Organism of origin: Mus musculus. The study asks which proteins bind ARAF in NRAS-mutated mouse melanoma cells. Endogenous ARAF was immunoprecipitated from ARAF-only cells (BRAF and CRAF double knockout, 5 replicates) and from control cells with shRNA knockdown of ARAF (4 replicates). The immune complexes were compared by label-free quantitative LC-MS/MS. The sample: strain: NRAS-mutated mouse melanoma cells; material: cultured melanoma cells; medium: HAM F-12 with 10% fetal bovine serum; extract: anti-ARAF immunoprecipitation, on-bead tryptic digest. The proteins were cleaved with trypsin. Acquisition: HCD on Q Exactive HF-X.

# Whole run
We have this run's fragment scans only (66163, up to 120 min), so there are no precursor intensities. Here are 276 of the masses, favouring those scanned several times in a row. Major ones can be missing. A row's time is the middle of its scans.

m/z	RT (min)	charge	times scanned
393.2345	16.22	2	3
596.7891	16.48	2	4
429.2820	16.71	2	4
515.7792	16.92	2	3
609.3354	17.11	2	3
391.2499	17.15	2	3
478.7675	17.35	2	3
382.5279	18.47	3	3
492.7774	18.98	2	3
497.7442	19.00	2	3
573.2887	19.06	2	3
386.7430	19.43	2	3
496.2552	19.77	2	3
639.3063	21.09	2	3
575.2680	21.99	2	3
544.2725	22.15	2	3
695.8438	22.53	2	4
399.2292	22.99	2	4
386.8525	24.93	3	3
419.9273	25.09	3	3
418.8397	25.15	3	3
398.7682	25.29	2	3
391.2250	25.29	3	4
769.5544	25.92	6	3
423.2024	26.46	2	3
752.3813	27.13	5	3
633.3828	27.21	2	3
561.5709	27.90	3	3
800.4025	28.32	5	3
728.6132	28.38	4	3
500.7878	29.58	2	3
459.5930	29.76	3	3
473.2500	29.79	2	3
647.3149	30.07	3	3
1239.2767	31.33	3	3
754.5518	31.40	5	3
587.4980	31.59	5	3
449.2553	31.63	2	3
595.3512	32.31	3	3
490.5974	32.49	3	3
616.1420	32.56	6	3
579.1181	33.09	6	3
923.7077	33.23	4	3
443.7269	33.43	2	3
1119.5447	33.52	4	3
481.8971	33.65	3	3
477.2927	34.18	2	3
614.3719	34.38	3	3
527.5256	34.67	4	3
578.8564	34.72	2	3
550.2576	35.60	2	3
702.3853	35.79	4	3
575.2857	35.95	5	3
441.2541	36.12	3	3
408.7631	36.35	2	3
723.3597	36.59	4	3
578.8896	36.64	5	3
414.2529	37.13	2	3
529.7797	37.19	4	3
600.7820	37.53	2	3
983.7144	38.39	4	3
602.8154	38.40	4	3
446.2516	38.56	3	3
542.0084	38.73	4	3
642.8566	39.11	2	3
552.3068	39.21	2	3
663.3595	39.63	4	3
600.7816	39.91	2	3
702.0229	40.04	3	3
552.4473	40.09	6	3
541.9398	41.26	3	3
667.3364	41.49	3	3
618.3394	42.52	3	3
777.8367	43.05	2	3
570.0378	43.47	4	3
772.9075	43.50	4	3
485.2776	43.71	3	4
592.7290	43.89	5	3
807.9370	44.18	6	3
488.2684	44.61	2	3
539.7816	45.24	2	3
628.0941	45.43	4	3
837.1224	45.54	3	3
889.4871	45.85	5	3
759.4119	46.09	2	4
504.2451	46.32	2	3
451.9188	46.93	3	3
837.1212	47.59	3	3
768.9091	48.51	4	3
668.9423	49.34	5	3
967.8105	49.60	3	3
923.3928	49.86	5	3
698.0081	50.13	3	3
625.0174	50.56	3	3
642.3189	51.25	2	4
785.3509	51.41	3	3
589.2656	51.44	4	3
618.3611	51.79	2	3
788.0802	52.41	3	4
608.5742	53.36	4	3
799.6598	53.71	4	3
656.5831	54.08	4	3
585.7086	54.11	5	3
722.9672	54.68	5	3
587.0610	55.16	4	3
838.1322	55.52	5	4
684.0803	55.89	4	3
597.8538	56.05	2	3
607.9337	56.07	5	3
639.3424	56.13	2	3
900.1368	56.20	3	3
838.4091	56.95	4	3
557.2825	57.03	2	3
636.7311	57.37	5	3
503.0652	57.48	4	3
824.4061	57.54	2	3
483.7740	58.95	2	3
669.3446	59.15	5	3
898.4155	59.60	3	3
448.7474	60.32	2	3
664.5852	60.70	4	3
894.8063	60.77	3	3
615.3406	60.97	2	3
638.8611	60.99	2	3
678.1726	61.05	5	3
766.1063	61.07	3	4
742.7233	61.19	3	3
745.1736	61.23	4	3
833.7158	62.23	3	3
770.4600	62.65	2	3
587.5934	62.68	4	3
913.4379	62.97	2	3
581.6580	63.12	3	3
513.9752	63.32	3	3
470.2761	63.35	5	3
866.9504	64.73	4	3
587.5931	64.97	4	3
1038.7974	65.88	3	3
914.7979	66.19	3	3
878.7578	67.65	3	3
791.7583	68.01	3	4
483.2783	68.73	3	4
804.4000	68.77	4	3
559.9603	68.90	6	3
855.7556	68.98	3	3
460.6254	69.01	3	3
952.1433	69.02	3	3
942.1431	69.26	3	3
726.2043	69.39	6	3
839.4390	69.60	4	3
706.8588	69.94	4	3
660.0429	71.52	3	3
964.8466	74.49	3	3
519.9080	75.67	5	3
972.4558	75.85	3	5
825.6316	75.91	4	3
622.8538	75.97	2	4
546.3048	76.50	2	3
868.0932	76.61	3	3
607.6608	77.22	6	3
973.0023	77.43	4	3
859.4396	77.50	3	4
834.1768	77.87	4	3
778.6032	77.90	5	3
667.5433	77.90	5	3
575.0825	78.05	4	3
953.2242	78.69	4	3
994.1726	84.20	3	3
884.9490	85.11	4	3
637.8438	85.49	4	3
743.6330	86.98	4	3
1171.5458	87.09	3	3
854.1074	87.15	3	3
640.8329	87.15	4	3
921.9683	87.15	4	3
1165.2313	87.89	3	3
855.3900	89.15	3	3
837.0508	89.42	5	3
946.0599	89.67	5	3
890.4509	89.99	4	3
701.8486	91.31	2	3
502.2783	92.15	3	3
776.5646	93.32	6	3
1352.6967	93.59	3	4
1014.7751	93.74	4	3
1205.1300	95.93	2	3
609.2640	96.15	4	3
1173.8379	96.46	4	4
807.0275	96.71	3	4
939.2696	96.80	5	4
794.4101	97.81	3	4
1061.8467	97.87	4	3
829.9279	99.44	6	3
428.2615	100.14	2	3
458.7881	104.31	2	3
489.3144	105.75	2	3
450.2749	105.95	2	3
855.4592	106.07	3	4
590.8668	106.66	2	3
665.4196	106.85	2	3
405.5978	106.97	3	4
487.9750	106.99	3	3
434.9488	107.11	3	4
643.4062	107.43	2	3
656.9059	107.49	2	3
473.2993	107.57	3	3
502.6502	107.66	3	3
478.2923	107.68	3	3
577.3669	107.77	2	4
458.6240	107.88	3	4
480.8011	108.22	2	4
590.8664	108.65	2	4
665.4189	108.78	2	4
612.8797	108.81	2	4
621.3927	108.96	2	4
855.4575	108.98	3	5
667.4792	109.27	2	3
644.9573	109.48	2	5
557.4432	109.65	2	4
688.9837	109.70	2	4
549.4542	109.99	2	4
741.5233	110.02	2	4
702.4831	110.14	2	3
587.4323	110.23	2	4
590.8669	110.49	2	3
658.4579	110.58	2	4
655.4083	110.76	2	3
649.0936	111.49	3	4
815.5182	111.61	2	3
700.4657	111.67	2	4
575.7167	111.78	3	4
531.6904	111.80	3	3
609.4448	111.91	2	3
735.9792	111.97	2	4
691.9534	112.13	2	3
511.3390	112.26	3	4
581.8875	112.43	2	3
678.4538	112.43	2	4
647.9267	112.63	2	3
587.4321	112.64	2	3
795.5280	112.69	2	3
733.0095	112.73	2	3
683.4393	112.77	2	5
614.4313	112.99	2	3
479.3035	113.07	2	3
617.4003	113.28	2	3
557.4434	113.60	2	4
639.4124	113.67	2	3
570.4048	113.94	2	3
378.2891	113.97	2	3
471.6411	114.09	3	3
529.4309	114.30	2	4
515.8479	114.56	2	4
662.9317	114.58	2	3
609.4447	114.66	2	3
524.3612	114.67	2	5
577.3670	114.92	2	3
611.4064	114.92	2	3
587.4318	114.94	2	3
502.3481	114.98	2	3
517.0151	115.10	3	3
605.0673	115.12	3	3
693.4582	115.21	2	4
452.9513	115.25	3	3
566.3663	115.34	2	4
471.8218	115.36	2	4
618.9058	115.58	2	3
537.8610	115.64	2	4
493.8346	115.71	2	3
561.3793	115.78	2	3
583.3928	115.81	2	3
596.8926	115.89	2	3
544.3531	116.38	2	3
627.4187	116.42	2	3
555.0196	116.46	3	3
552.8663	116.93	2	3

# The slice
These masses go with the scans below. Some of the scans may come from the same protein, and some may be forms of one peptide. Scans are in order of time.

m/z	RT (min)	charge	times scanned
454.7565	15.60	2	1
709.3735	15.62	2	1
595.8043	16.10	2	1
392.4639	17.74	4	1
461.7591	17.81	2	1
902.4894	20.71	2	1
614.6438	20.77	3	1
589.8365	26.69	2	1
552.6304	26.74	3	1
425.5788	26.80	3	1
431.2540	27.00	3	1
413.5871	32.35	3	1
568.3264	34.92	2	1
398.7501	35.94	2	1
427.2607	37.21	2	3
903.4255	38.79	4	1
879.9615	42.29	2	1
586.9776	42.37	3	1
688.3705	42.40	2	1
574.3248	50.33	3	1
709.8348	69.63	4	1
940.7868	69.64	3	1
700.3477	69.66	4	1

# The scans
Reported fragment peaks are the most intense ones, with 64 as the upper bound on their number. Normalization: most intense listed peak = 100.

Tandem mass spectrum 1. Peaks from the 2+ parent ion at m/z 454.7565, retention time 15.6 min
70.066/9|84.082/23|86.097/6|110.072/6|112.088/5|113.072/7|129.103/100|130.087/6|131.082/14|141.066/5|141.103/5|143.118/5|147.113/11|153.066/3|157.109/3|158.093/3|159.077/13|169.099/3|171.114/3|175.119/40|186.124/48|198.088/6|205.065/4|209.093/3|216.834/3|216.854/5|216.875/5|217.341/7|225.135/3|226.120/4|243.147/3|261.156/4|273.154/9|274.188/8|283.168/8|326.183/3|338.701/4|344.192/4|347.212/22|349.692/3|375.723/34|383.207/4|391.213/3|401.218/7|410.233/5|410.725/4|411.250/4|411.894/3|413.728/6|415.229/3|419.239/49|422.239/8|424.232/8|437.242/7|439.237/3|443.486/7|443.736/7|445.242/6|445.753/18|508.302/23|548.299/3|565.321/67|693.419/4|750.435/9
Match: ASGKGPHVR (0.99)
Matched peaks:
P immonium: 70.066
K-17 immonium: 84.082
H immonium: 110.072
R-17 immonium: 112.088
a2: 131.082
b2-18: 141.066
y1-18: 157.109
y1-17: 158.093
b2: 159.077
y1: 175.119
internal GK: 186.124
b3-18: 198.088
internal GKG: 243.147
internal SGK: 273.154
y2: 274.188
y5(2+): 283.168
b4-18: 326.183
y6-17(2+): 338.701
b4: 344.192
y6(2+): 347.212
y7(2+): 375.723
b5-18: 383.207
internal GPHV: 391.213
b5: 401.218
y8-18(2+): 410.233
y8-17(2+): 410.725
y3: 411.250
y8(2+): 419.239
parent-18(2+): 445.753
y4: 508.302
y5-17: 548.299
y5: 565.321
y6: 693.419
y7: 750.435

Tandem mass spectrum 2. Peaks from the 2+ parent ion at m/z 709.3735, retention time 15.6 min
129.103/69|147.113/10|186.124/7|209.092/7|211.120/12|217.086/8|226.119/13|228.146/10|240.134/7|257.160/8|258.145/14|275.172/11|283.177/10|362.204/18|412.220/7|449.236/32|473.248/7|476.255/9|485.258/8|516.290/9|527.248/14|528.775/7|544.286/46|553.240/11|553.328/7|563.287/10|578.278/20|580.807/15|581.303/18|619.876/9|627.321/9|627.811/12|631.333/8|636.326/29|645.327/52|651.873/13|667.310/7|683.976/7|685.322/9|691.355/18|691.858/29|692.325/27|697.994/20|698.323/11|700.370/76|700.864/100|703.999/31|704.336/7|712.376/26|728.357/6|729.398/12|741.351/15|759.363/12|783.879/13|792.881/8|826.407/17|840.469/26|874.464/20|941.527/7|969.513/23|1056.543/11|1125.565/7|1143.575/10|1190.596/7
Match: ARGTSAPAKESSQK (0.99)
Matched peaks:
y1-18: 129.103
y1: 147.113
b2-17: 211.120
b2: 228.146
internal APA: 240.134
y2-18: 257.160
y2-17: 258.145
y2: 275.172
y3: 362.204
y4: 449.236
b5: 473.248
b10-18(2+): 476.255
b10(2+): 485.258
a6: 516.290
b11(2+): 528.775
b6: 544.286
b12-18(2+): 563.287
y5: 578.278
b13-18(2+): 627.321
b13-17(2+): 627.811
b13(2+): 636.326
parent-18(2+): 700.370
parent-17(2+): 700.864
b8: 712.376
b9: 840.469
y8: 874.464
b10: 969.513
b11: 1056.543
b12-18: 1125.565
b12: 1143.575
y12: 1190.596

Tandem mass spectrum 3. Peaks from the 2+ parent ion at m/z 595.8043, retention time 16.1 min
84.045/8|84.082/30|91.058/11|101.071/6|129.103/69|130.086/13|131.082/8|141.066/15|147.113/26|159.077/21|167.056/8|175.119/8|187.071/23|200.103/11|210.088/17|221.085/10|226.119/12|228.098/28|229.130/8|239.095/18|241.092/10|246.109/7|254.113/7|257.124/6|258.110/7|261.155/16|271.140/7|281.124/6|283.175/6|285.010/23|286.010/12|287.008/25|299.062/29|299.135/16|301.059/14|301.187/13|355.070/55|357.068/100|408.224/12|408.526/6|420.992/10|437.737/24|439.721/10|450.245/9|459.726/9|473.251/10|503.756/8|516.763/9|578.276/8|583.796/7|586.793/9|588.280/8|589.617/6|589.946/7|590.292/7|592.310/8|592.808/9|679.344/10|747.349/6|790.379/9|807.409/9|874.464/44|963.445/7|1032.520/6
Compared with scan 2, this peptide measures about 227.14 Da lighter. Recurring here: scan 2's y1, y5 and y8. Shifted by that mass: that scan's b5 to 246.109 (b3 here).
Match: GTSAPAKESSQK (0.90)
Matched peaks:
E-18 immonium: 84.045
K-17 immonium: 84.082
Q immonium: 101.071
y1-18: 129.103
y1-17: 130.086
a2: 131.082
b2-18: 141.066
y1: 147.113
b2: 159.077
b3-18: 228.098
b3: 246.109
b4-18: 299.135
y8(2+): 437.737
y9(2+): 473.251
y10(2+): 516.763
y5: 578.276
parent-18(2+): 586.793
y8: 874.464
y10: 1032.520

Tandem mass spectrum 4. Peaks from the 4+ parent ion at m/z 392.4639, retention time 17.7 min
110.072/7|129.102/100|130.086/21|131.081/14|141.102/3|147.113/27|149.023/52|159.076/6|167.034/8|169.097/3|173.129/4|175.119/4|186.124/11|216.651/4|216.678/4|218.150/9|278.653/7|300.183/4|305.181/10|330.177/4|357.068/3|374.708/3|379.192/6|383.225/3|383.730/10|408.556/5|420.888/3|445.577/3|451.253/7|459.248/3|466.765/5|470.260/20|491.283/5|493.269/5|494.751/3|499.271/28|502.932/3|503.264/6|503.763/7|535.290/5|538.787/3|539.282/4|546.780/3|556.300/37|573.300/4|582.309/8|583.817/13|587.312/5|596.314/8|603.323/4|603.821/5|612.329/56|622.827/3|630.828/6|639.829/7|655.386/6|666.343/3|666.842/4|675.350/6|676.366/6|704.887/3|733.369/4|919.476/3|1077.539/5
Compared with scan 1, this peptide measures about 658.33 Da heavier. Shared peaks include that scan's b2. Shifted by that mass, divided by the ion's charge: scan 1's y5(2+) to 612.329 (y12(2+) here), y7(2+) to 704.887 (y14(2+) here).
Match: ASGKGPHVRADSVSAK (0.99)
Matched peaks:
H immonium: 110.072
y1-18: 129.102
y1-17: 130.086
a2: 131.081
y1: 147.113
b2: 159.076
internal GK: 186.124
y2: 218.150
y3: 305.181
internal SGKG: 330.177
y15(4+): 374.708
y12(3+): 408.556
y13(3+): 451.253
y9(2+): 466.765
y14(3+): 470.260
y5: 491.283
y15(3+): 499.271
y10(2+): 535.290
b11(2+): 538.787
b12-18(2+): 573.300
y11(2+): 583.817
y12-18(2+): 603.323
y12-17(2+): 603.821
y12(2+): 612.329
b13-18(2+): 622.827
b14-18(2+): 666.343
b14-17(2+): 666.842
b14(2+): 675.350
y14(2+): 704.887

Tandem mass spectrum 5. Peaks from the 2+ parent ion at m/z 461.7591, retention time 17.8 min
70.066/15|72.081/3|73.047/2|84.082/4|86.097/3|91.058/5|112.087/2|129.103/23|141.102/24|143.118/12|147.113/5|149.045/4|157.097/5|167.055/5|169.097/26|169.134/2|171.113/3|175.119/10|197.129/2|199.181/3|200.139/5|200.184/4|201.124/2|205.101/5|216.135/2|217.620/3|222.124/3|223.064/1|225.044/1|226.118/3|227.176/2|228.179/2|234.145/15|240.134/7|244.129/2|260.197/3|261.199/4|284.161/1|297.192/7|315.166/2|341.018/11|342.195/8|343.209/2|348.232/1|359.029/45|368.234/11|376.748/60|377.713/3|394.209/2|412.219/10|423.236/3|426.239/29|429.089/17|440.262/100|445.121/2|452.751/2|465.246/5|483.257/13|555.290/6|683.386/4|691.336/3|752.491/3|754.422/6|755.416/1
Match: APAKDPPAR (0.99)
Matched peaks:
P immonium: 70.066
K-17 immonium: 84.082
R-17 immonium: 112.087
a2: 141.102
b2: 169.097
y1: 175.119
internal AK: 200.139
internal KD-28: 216.135
b3-18: 222.124
b3: 240.134
internal KD: 244.129
internal PAK: 297.192
internal AKD: 315.166
y6(2+): 342.195
y3: 343.209
b4: 368.234
y7(2+): 377.713
internal PAKD: 412.219
y4-17: 423.236
y8(2+): 426.239
y4: 440.262
parent-18(2+): 452.751
b5-18: 465.246
b5: 483.257
y5: 555.290
y6: 683.386
y7: 754.422

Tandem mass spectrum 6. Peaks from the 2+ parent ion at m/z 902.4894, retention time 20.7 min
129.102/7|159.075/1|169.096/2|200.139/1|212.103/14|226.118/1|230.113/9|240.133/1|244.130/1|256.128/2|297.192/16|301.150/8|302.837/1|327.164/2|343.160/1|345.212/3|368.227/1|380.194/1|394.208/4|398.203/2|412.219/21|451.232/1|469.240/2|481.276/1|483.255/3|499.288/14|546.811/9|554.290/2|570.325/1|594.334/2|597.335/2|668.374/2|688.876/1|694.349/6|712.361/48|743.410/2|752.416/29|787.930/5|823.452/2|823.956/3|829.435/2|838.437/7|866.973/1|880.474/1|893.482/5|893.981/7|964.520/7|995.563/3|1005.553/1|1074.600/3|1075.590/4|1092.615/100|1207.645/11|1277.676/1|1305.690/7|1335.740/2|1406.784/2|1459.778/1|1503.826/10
Match: ASAAPAKDPPARTAPGPTK (0.99)
Matched peaks:
y1-18: 129.102
b2: 159.075
internal AP: 169.096
internal AK: 200.139
b3-18: 212.103
internal APG: 226.118
b3: 230.113
internal AAP: 240.133
internal KD: 244.130
internal GPT: 256.128
internal PAK: 297.192
b4: 301.150
internal SAAP: 327.164
y3: 345.212
internal APAK: 368.227
b5-18: 380.194
b5: 398.203
internal PAKD: 412.219
b6-18: 451.232
b6: 469.240
y5-18: 481.276
y5: 499.288
y11(2+): 546.811
y6: 570.325
internal PPARTA: 594.334
b7: 597.335
y13(2+): 668.374
b8-18: 694.349
b8: 712.361
y15-18(2+): 743.410
y15(2+): 752.416
y16(2+): 787.930
y17(2+): 823.452
y17(2+) isotope: 823.956
b18(2+): 829.435
y18(2+): 866.973
parent-18(2+): 893.482
parent-17(2+): 893.981
y10: 995.563
y11-18: 1074.600
y11-17: 1075.590
y11: 1092.615
y12: 1207.645
b14: 1305.690
y13: 1335.740
y14: 1406.784
y15: 1503.826

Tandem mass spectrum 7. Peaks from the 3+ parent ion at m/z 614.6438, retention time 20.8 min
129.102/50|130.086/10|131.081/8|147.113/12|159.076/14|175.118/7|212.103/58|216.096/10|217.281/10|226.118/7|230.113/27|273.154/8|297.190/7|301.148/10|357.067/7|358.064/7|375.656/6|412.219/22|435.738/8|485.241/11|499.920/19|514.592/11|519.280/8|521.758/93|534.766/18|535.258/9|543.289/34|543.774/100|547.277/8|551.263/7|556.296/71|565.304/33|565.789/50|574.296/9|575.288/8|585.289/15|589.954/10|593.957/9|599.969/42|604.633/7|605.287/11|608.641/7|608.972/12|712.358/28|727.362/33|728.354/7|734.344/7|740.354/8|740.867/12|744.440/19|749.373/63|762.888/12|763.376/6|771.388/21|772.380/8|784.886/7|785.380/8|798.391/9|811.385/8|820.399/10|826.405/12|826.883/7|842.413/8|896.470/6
Match: ASAAPAKDPPARTAPGPTK plus a calcium ion in place of two protons (+37.947 Da), site not determined (0.40)
Matched peaks:
y1-18: 129.102
y1-17: 130.086
a2: 131.081
y1: 147.113
b2: 159.076
b3-18: 212.103
internal APG: 226.118
b3: 230.113
a4: 273.154
internal PAK: 297.190
b4: 301.148
b8(2+): 375.656
parent-18(3+): 608.641
parent-17(3+): 608.972
b16-18(2+): 740.354
y15-17(2+): 762.888
y15(2+): 771.388
y16-17(2+): 798.391
y17(2+): 842.413

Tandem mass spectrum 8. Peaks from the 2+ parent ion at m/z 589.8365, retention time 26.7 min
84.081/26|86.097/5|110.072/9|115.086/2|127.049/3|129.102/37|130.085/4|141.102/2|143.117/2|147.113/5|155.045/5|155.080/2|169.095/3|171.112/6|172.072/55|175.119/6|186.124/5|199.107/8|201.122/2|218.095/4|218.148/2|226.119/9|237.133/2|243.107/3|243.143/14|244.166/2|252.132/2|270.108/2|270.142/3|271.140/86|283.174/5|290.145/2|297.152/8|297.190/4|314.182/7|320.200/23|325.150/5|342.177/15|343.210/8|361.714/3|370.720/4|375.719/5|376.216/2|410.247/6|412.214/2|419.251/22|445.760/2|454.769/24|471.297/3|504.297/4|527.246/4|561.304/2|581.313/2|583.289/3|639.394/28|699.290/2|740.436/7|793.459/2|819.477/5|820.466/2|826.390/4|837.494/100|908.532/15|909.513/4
Match: GNVAPTPAKPAR (0.99)
Matched peaks:
K-17 immonium: 84.081
internal VA-28: 143.117
b2-17: 155.045
internal VA: 171.112
b2: 172.072
y1: 175.119
internal PT: 199.107
a3: 243.143
internal APT-18: 252.132
internal APT: 270.142
b3: 271.140
internal PAK: 297.190
a4: 314.182
y6(2+): 320.200
b4-17: 325.150
b4: 342.177
y3: 343.210
y7(2+): 370.720
y8-18(2+): 410.247
y8(2+): 419.251
y9-18(2+): 445.760
y9(2+): 454.769
y6: 639.394
y7: 740.436
y8-18: 819.477
y8-17: 820.466
y8: 837.494
y9: 908.532

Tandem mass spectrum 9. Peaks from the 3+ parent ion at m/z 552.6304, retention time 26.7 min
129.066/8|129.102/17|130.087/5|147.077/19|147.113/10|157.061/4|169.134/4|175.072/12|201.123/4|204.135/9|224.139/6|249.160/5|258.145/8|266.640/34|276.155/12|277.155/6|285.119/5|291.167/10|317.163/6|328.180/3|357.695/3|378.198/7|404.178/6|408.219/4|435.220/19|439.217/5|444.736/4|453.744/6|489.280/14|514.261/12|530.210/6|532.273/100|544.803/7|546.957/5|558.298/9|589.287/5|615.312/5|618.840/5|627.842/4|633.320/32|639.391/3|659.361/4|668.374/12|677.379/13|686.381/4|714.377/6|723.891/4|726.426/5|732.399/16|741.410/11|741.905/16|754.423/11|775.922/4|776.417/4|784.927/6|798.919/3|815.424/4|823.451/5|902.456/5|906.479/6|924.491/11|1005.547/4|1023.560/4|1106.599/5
Match: no peptide assigned

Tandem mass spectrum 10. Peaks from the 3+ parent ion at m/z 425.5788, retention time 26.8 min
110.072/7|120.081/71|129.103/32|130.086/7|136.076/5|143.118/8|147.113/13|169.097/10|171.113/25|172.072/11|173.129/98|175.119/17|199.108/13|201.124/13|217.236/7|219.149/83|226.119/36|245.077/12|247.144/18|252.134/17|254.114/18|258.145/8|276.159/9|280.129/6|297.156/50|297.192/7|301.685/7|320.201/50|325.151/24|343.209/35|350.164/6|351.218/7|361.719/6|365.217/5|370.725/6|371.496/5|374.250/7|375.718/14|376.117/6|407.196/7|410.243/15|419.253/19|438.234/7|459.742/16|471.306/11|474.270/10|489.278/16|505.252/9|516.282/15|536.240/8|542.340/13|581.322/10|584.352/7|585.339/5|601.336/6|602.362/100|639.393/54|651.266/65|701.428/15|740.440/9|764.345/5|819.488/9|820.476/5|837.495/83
Compared with scan 8, this peptide measures about 96.06 Da heavier. Recurring here: that scan's y1, y3, y6, y6(2+), y7, y7(2+), y8 and y8(2+). Shifted by that mass: scan 8's b4 to 438.234 (b5 here).
Match: LGN[-17.0265]VAPTPAKPAR (0.70)
Matched peaks:
a2: 143.118
b2: 171.113
y1: 175.119
internal GN[-17.0265]V: 254.114
internal PAK: 297.192
y6(2+): 320.201
internal GN[-17.0265]VA: 325.151
y3: 343.209
y7-18(2+): 361.719
y7(2+): 370.725
y8-18(2+): 410.243
y8(2+): 419.253
b5: 438.234
y4: 471.306
y5: 542.340
y12(2+): 581.322
y6: 639.393
y7: 740.440
y8-18: 819.488
y8-17: 820.476
y8: 837.495

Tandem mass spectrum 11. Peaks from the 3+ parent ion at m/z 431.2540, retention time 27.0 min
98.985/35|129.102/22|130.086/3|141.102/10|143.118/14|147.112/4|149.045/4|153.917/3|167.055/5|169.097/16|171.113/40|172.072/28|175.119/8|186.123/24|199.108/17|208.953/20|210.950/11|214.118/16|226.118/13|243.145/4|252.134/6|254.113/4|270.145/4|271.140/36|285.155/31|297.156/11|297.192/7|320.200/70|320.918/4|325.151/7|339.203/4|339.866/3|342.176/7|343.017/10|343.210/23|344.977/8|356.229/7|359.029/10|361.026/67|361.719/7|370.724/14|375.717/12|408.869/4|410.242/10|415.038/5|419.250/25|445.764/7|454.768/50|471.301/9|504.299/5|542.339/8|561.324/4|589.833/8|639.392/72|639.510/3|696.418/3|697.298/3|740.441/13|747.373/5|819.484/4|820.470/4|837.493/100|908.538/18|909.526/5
Compared with scan 8, the neutral mass is about 113.08 Da heavier. Recurring here: that scan's y6, y6(2+), y7, y7(2+), y8, y8(2+), y9 and y9(2+). Moved by the same mass: that scan's b2 to 285.155 (b3 here).
Match: LGNVAPTPAKPAR (0.99)
Matched peaks:
internal AP-28: 141.102
a2: 143.118
internal AP: 169.097
b2: 171.113
internal GN: 172.072
y1: 175.119
internal NV-28: 186.123
internal PT: 199.108
internal NV: 214.118
internal APT-18: 252.134
internal APT: 270.145
internal GNV: 271.140
b3: 285.155
internal PAK: 297.192
y6(2+): 320.200
internal GNVA: 342.176
y3: 343.210
y7-18(2+): 361.719
y7(2+): 370.724
y8-18(2+): 410.242
y8(2+): 419.250
y9-18(2+): 445.764
y9(2+): 454.768
y4: 471.301
y10(2+): 504.299
y5: 542.339
y11(2+): 561.324
y12(2+): 589.833
y6: 639.392
y7: 740.441
y8-18: 819.484
y8-17: 820.470
y8: 837.493
y9: 908.538

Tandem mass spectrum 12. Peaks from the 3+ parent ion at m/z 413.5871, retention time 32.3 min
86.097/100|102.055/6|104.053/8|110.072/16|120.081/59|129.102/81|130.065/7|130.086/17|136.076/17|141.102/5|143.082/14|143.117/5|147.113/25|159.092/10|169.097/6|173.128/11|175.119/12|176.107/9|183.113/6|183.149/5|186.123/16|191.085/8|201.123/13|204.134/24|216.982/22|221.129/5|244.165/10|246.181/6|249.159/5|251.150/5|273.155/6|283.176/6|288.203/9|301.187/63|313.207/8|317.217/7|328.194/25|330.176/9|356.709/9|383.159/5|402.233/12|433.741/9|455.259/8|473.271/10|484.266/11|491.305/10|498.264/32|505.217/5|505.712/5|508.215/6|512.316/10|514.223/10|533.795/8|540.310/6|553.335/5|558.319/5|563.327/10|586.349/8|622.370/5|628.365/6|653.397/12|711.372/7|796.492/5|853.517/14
Match: ISGKGPILATPGK (0.99)
Matched peaks:
L/I immonium: 86.097
y1-18: 129.102
y1-17: 130.086
y1: 147.113
a2: 173.128
b2-18: 183.113
y2-18: 186.123
b2: 201.123
y2: 204.134
internal SGK: 273.155
y3-18: 283.176
y3: 301.187
internal SGKG: 330.176
y4: 402.233
y5-18: 455.259
y5: 473.271
y10(2+): 491.305
a6: 512.316
b6: 540.310
y12(2+): 563.327
y6: 586.349
b7: 653.397
y8: 796.492
y9: 853.517

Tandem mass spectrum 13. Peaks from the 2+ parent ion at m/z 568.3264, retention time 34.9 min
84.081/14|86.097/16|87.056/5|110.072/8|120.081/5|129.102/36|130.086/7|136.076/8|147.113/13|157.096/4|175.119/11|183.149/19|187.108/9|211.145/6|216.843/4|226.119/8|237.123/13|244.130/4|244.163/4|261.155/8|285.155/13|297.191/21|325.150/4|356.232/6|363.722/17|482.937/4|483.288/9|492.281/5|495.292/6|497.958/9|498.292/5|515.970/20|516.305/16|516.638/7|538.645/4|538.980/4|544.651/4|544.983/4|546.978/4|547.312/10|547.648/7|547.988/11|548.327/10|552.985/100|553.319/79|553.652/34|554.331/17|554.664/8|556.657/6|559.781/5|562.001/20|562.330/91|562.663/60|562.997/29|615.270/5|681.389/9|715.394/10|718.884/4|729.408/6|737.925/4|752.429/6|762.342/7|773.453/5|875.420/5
Compared with scan 11, the neutral mass is about 156.10 Da lighter. Recurring here: that scan's b3. Moved by the same mass: scan 11's y3 to 187.108 (y2 here), y6 to 483.288 (y5 here), y8 to 681.389 (y7 here), y9 to 752.429 (y8 here).
Match: LGNVAPTPAKPA (0.60)
Matched peaks:
K-17 immonium: 84.081
L/I immonium: 86.097
N immonium: 87.056
y2: 187.108
b3: 285.155
y3-18: 297.191
y5: 483.288
y7: 681.389
y8: 752.429

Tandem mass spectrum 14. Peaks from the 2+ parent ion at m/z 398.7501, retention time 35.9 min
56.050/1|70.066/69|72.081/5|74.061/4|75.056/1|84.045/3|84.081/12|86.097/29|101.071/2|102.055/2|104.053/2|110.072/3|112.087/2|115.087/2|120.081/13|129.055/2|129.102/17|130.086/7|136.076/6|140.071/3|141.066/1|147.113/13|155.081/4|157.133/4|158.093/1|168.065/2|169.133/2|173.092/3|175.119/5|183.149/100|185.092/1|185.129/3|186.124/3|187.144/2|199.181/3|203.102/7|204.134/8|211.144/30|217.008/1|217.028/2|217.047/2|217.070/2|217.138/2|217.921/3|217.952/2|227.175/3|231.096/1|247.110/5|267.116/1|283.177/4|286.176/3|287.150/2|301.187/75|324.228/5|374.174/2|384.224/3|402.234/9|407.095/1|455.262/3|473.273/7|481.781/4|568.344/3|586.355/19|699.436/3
Relative to scan 12, the neutral mass is about 442.25 Da lighter. The peaks in common include that scan's y1, y2, y3, y4, y5 and y6. Shifted by that mass: that scan's b7 to 211.144 (b2 here).
Match: PILATPGK (0.99)
Matched peaks:
P immonium: 70.066
T immonium: 74.061
K-17 immonium: 84.081
L/I immonium: 86.097
y1-18: 129.102
y1-17: 130.086
y1: 147.113
internal PG: 155.081
internal LA-28: 157.133
internal AT: 173.092
a2: 183.149
internal LA: 185.129
y2-18: 186.124
internal IL-28: 199.181
y2: 204.134
b2: 211.144
internal IL: 227.175
y3-18: 283.177
internal LAT: 286.176
y3: 301.187
b3: 324.228
y4-18: 384.224
y4: 402.234
y5-18: 455.262
y5: 473.273
y6-18: 568.344
y6: 586.355
y7: 699.436

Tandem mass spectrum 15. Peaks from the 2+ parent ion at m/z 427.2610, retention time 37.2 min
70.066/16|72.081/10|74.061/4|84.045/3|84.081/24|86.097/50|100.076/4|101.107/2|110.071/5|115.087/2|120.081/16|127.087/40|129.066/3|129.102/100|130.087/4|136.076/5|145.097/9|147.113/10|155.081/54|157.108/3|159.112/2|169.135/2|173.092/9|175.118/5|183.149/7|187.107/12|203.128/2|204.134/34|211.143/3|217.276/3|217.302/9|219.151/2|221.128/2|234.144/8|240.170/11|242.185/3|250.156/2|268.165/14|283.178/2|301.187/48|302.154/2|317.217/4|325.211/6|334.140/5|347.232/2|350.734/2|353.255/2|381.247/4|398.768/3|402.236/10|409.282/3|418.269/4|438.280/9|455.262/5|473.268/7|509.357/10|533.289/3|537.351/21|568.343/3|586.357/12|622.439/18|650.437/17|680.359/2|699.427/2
Against scan 14, this peptide measures about 57.02 Da heavier. Shared peaks include that scan's y1, y2, y3, y4, y5 and y6. Shifted by that mass: that scan's b2 to 268.165 (b3 here), b3 to 381.247 (b4 here).
Match: GPILATPGK (0.99)
Matched peaks:
P immonium: 70.066
T immonium: 74.061
K-17 immonium: 84.081
L/I immonium: 86.097
K immonium: 101.107
a2: 127.087
y1-18: 129.102
y1-17: 130.087
internal AT-28: 145.097
y1: 147.113
b2: 155.081
internal AT: 173.092
internal PI-28: 183.149
y2-17: 187.107
y2: 204.134
internal PI: 211.143
a3: 240.170
b3-18: 250.156
b3: 268.165
y3-18: 283.178
y3: 301.187
a4: 353.255
b4: 381.247
y4: 402.236
y5-18: 455.262
y5: 473.268
y6-18: 568.343
y6: 586.357

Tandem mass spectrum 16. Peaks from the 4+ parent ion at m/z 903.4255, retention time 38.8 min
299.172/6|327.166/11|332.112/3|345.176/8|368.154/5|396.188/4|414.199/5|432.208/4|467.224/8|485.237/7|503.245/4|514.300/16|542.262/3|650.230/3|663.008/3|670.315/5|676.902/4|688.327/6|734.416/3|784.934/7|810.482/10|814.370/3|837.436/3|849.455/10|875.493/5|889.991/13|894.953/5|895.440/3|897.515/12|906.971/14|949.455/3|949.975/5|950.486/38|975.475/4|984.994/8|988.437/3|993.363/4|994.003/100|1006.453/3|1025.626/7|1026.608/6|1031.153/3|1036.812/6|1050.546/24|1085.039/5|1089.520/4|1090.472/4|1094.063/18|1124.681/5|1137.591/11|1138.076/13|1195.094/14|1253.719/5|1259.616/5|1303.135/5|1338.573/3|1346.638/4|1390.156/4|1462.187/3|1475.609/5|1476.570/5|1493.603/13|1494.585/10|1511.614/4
Match: SGTVSAGQGSSSSEDSSISSDETDVEVKSPAKPAQAK (0.99)
Matched peaks:
b4-18: 327.166
internal SED: 332.112
b4: 345.176
b5-18: 414.199
b5: 432.208
b6-18: 485.237
b6: 503.245
y5: 514.300
b7-18: 542.262
y19(3+): 663.008
b8-18: 670.315
y13(2+): 676.902
b8: 688.327
y14(2+): 734.416
y15(2+): 784.934
y8: 810.482
b10-18: 814.370
y16(2+): 849.455
y9: 897.515
y17(2+): 906.971
y18(2+): 950.486
y19-18(2+): 984.994
b12-18: 988.437
y19(2+): 994.003
b12: 1006.453
y10: 1025.626
y31(3+): 1036.812
y20(2+): 1050.546
y21-18(2+): 1085.039
y33(3+): 1089.520
y21(2+): 1094.063
y11: 1124.681
y22(2+): 1137.591
y23(2+): 1195.094
y12: 1253.719
y24(2+): 1259.616
y25(2+): 1303.135
y26(2+): 1346.638
y27(2+): 1390.156
y29(2+): 1462.187
b17-18: 1493.603
b17-17: 1494.585
b17: 1511.614

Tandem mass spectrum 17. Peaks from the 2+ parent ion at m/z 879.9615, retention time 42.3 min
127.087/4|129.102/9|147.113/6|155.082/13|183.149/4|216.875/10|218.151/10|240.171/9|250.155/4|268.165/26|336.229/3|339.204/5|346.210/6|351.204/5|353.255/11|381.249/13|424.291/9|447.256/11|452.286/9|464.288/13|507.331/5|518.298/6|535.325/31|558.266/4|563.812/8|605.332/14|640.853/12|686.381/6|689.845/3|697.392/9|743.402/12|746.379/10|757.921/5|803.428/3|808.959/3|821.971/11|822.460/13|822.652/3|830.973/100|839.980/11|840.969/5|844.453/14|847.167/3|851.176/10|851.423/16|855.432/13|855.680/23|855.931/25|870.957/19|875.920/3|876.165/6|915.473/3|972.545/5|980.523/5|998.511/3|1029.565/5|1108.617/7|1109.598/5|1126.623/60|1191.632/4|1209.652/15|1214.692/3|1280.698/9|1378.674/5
Against scan 15, this peptide measures about 905.40 Da heavier. Shared peaks include scan 15's b2, b3, b4 and y1. Moved by the same mass: scan 15's y5 to 1378.674 (y14 here).
Match: GPILAT[+79.9663]PGKTGPAATQAK (0.99)
Matched peaks:
a2: 127.087
y1-18: 129.102
y1: 147.113
b2: 155.082
y2: 218.151
a3: 240.171
b3-18: 250.155
b3: 268.165
y3: 346.210
a4: 353.255
b4: 381.249
a5: 424.291
y4: 447.256
b5: 452.286
y5: 518.298
b6-98: 535.325
y12(2+): 563.812
y13-98(2+): 605.332
y14-98(2+): 640.853
y7: 686.381
y14(2+): 689.845
y15-98(2+): 697.392
y8: 743.402
y15(2+): 746.379
b17-98(2+): 757.921
parent-98(2+): 830.973
y9: 844.453
parent-18(2+): 870.957
b9: 915.473
y10: 972.545
b10-18: 998.511
y11: 1029.565
y12-18: 1108.617
y12-17: 1109.598
y12: 1126.623
y13-98: 1209.652
b14-98: 1214.692
y14-98: 1280.698
y14: 1378.674

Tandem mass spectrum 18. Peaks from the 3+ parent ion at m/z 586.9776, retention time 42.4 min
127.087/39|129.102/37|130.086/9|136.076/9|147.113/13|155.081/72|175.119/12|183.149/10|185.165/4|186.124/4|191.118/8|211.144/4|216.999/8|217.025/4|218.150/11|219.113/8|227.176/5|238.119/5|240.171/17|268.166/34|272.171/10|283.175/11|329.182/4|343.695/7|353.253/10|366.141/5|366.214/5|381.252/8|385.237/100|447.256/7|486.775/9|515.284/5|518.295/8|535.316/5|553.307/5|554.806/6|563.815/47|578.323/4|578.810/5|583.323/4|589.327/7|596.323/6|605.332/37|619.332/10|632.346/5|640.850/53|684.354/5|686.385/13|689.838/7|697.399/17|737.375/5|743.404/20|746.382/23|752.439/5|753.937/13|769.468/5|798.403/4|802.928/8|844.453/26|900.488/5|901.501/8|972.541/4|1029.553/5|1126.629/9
The same neutral mass as scan 17, in a different charge state and at about the same time. Recurring here: scan 17's y8, y9, y10, y11, y12, y12(2+), y14(2+) and y15(2+).
Match: GPILAT[+79.9663]PGKTGPAATQAK (0.99)
Matched peaks:
a2: 127.087
y1-18: 129.102
y1-17: 130.086
y1: 147.113
b2: 155.081
internal PI-28: 183.149
internal GK: 186.124
internal PI: 211.144
y2: 218.150
internal IL: 227.176
a3: 240.171
b3: 268.166
internal PGK: 283.175
y3-17: 329.182
y7(2+): 343.695
a4: 353.253
internal LAT[+79.9663]: 366.141
b4: 381.252
y4: 447.256
y10(2+): 486.775
y11(2+): 515.284
y5: 518.295
b6-98: 535.316
y12-18(2+): 554.806
y12(2+): 563.815
y6: 589.327
y13-98(2+): 605.332
y14-98(2+): 640.850
y7: 686.385
y14(2+): 689.838
y15-98(2+): 697.399
y15-18(2+): 737.375
y8: 743.404
y15(2+): 746.382
y16-98(2+): 753.937
b17-17(2+): 798.403
y16(2+): 802.928
y9: 844.453
y10: 972.541
y11: 1029.553
y12: 1126.629

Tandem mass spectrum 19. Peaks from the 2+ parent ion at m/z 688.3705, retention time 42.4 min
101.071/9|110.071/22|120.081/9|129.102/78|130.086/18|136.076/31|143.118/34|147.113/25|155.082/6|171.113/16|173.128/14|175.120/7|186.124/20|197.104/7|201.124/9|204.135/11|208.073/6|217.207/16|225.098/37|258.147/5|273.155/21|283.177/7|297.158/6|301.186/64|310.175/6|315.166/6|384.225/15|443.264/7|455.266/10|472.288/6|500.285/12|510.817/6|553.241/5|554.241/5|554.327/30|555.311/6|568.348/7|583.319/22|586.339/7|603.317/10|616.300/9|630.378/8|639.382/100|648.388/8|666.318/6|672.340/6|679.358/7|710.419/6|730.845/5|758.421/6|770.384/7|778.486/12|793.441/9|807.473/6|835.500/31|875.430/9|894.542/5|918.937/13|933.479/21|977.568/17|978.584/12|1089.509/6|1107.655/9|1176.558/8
Compared with scan 12, this peptide measures about 136.99 Da heavier. The peaks in common include that scan's y1, y2 and y3. Shifted by that mass: scan 12's y8 to 933.479 (y9 here).
Match: GISGKGPILAT[+79.9663]PGK (0.99)
Matched peaks:
y1-18: 129.102
y1-17: 130.086
a2: 143.118
y1: 147.113
internal GP: 155.082
b2: 171.113
internal IS-28: 173.128
y2-18: 186.124
internal IS: 201.124
y2: 204.135
b3: 258.147
internal SGK: 273.155
y3-18: 283.177
b4-18: 297.158
y3: 301.186
b4: 315.166
y4-98: 384.225
b5: 443.264
y5-98: 455.266
a6: 472.288
b6: 500.285
y11-98(2+): 510.817
y5: 553.241
y12-98(2+): 554.327
y6-98: 568.348
y12(2+): 603.317
parent-98(2+): 639.382
y6: 666.318
parent-18(2+): 679.358
b8: 710.419
y8-98: 778.486
y9-98: 835.500
b10: 894.542
y9: 933.479
b11-98: 977.568
y12-98: 1107.655

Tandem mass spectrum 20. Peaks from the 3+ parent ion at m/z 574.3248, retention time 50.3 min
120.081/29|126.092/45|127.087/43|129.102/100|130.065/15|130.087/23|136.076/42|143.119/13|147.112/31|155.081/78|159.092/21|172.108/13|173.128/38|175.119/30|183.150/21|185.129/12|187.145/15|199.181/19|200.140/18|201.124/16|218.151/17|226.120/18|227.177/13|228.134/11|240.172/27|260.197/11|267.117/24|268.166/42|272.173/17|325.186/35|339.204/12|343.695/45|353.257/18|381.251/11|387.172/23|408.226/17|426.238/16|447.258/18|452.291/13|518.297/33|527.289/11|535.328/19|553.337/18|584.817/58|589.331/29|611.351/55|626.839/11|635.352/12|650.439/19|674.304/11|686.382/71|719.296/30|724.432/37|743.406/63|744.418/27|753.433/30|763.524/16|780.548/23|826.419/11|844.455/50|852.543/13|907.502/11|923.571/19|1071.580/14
Against scan 17, the neutral mass is about 37.96 Da lighter. Shared peaks include scan 17's b5, y1, y2, y4, y5, y7, y8 and y9.
Match: GPILATPGK[+42.0106]TGPAATQAK (0.90)
Matched peaks:
K(ac)-17 immonium: 126.092
a2: 127.087
y1-18: 129.102
y1-17: 130.087
K(ac) immonium: 143.119
y1: 147.112
b2: 155.081
internal LA: 185.129
internal IL-28: 199.181
y2-18: 200.140
y2-17: 201.124
y2: 218.151
internal GPA: 226.120
internal IL: 227.177
internal GK[+42.0106]: 228.134
a3: 240.172
b3: 268.166
internal PGK[+42.0106]: 325.186
y7(2+): 343.695
a4: 353.257
b4: 381.251
internal TPGK[+42.0106]: 426.238
y4: 447.258
b5: 452.291
y5: 518.297
y11-18(2+): 527.289
b6-18: 535.328
b6: 553.337
y12(2+): 584.817
y6: 589.331
y13-17(2+): 626.839
y13(2+): 635.352
y7: 686.382
y8: 743.406
y9: 844.455
y11: 1071.580

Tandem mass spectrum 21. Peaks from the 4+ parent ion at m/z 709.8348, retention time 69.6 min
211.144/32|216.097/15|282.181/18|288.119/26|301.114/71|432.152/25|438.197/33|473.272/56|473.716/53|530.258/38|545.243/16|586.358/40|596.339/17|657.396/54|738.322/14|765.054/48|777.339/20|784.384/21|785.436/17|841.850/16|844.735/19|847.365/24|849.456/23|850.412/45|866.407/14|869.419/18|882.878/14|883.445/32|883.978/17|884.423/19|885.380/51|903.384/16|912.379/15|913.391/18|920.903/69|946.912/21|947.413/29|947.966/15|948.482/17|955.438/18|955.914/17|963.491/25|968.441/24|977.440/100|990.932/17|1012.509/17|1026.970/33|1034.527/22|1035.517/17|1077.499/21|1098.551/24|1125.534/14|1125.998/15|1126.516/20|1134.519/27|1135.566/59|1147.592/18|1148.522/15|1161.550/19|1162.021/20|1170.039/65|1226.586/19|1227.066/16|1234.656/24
Match: SAEPLANTVLASETEEEGNAQALGPTAK and a calcium ion in place of two protons (+37.947 Da), position not fixed by the fragments (0.90)
Matched peaks:
internal PL: 211.144
internal NT: 216.097
internal PLA: 282.181
b3: 288.119
internal EGN: 301.114
y5: 473.272
y6: 586.358
internal PLANTV: 596.339
y7: 657.396
y15(2+): 777.339
b8: 784.384
b9: 883.445
y17(2+): 885.380
y18-17(2+): 912.379
y18(2+): 920.903
y19-18(2+): 968.441
y19(2+): 977.440
y20(2+): 1026.970
y21(2+): 1077.499
y22-17(2+): 1125.998
y22(2+): 1134.519
y23(2+): 1170.039
y24(2+): 1226.586

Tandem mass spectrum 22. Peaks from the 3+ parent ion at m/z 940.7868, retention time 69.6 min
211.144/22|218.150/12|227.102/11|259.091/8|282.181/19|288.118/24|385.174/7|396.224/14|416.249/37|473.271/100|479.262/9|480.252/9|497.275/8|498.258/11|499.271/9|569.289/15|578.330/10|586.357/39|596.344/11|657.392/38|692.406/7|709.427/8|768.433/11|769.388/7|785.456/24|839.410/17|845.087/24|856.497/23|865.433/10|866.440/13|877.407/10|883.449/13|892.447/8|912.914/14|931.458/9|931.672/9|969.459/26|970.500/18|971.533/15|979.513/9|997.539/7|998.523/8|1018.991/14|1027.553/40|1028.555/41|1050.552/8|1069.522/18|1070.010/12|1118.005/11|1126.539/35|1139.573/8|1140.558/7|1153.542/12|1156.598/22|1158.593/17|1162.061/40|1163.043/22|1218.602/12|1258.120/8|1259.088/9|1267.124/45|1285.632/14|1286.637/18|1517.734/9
Relative to scan 21, the neutral mass is about 15.97 Da lighter. Recurring here: scan 21's b3, b9, y5, y6 and y7. Shifted by that mass, divided by the ion's charge: that scan's y17(2+) to 877.407, y18(2+) to 912.914, y19(2+) to 969.459, y20(2+) to 1018.991, y21(2+) to 1069.522.
Match: SAEPLANTVLASETEEEGNAQALGPTAK plus a sodium ion in place of a proton (+21.982 Da), site not determined (0.90)
Matched peaks:
internal PL: 211.144
y2: 218.150
internal EP: 227.102
internal EE: 259.091
internal PLA: 282.181
b3: 288.118
b4: 385.174
internal PLAN: 396.224
y4: 416.249
y5: 473.271
b5-18: 480.252
internal PLANT: 497.275
b5: 498.258
b6: 569.289
y6: 586.357
internal PLANTV: 596.344
y7: 657.392
y8-17: 768.433
y8: 785.456
y25(3+): 845.087
y9: 856.497
b9-18: 865.433
b9-17: 866.440
y17(2+): 877.407
b9: 883.449
y18(2+): 912.914
y19(2+): 969.459
b10-17: 979.513
y20(2+): 1018.991
y11: 1027.553
y11 isotope: 1028.555
b11-17: 1050.552
y21(2+): 1069.522
y22-17(2+): 1118.005
y22(2+): 1126.539
y12-17: 1139.573
y23-17(2+): 1153.542
y12: 1156.598
y23(2+): 1162.061
y24(2+): 1218.602
y25-18(2+): 1258.120
y25(2+): 1267.124
y13: 1285.632
y13 isotope: 1286.637
b15-18: 1517.734

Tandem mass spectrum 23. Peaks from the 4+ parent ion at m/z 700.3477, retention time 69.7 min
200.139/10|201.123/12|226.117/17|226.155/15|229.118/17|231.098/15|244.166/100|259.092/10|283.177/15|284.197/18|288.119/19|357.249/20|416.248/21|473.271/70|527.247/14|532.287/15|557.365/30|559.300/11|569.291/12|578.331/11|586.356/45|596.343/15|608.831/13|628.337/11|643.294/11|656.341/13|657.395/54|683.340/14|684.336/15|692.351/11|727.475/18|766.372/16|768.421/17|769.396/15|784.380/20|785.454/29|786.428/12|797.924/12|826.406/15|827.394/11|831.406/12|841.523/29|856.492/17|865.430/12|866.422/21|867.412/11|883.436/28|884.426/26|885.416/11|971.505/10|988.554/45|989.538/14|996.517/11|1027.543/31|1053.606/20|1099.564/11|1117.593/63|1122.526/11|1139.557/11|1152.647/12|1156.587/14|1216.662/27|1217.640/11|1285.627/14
Relative to scan 22, this peptide measures about 21.98 Da lighter. Recurring here: scan 22's y5, y6, y7, y8, y9, y11, y12 and y13. Moved by the same mass, divided by the ion's charge: scan 22's y17(2+) to 866.422.
Match: SAEPLANTVLASETEEEGNAQALGPTAK (0.99)
Matched peaks:
y2-18: 200.139
y2-17: 201.123
b3: 288.119
y4: 416.248
y5: 473.271
b6: 569.291
y6: 586.356
y7: 657.395
b7: 683.340
b8-18: 766.372
y8-17: 768.421
b8: 784.380
y8: 785.454
y9: 856.492
b9-18: 865.430
y17(2+): 866.422
b9: 883.436
b10: 996.517
y11: 1027.543
y12-17: 1139.557
y12: 1156.587
y13: 1285.627
Further peaks fit a co-eluting peptide: ALVEM[+15.9949]NGISLLPK (2+), giving y2 244.166, b3 284.197, y3 357.249, y5 557.365, y10 1117.593, y11 1216.662

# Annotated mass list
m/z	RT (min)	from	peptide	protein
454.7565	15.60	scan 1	ASGKGPHVR	Tcof1
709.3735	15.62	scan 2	ARGTSAPAKESSQK	Tcof1
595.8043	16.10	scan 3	GTSAPAKESSQK	Tcof1
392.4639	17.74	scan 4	ASGKGPHVRADSVSAK	Tcof1
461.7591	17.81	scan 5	APAKDPPAR	Tcof1
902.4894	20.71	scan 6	ASAAPAKDPPARTAPGPTK	Tcof1
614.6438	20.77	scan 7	ASAAPAKDPPARTAPGPTK plus a calcium ion in place of two protons (+37.947 Da), site not determined (only a guess)	Tcof1, if the peptide is right
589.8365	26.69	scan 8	GNVAPTPAKPAR	Tcof1
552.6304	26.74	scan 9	no label	-
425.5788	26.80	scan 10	LGN[-17.0265]VAPTPAKPAR (uncertain)	Tcof1, if the peptide is right
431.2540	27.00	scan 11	LGNVAPTPAKPAR	Tcof1
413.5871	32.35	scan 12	ISGKGPILATPGK	Tcof1
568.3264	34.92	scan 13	LGNVAPTPAKPA (uncertain)	Tcof1, if the peptide is right
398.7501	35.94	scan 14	PILATPGK	Tcof1
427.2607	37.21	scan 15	GPILATPGK	Tcof1
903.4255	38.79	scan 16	SGTVSAGQGSSSSEDSSISSDETDVEVKSPAKPAQAK	Tcof1
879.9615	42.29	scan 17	GPILAT[+79.9663]PGKTGPAATQAK	Tcof1
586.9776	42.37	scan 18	GPILAT[+79.9663]PGKTGPAATQAK	Tcof1
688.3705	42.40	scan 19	GISGKGPILAT[+79.9663]PGK	Tcof1
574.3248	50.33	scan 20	GPILATPGK[+42.0106]TGPAATQAK	Tcof1
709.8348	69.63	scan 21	SAEPLANTVLASETEEEGNAQALGPTAK with a calcium ion in place of two protons (+37.947 Da) (unlocalised)	Tcof1
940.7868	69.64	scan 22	SAEPLANTVLASETEEEGNAQALGPTAK and a sodium ion in place of a proton (+21.982 Da), position not fixed by the fragments	Tcof1
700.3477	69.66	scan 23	SAEPLANTVLASETEEEGNAQALGPTAK	Tcof1

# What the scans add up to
- Scans 1, 2, 3, 4, 5, 6, 8, 11, 12, 14, 15, 16, 17, 18, 19, 20, 21, 22 and 23: 15 peptides of Treacle protein (Tcof1, O08784). These scans cover residues 158-254, 298-336 and 376-389 of its 1320 residues. Scans 7, 10 and 13 may belong here too.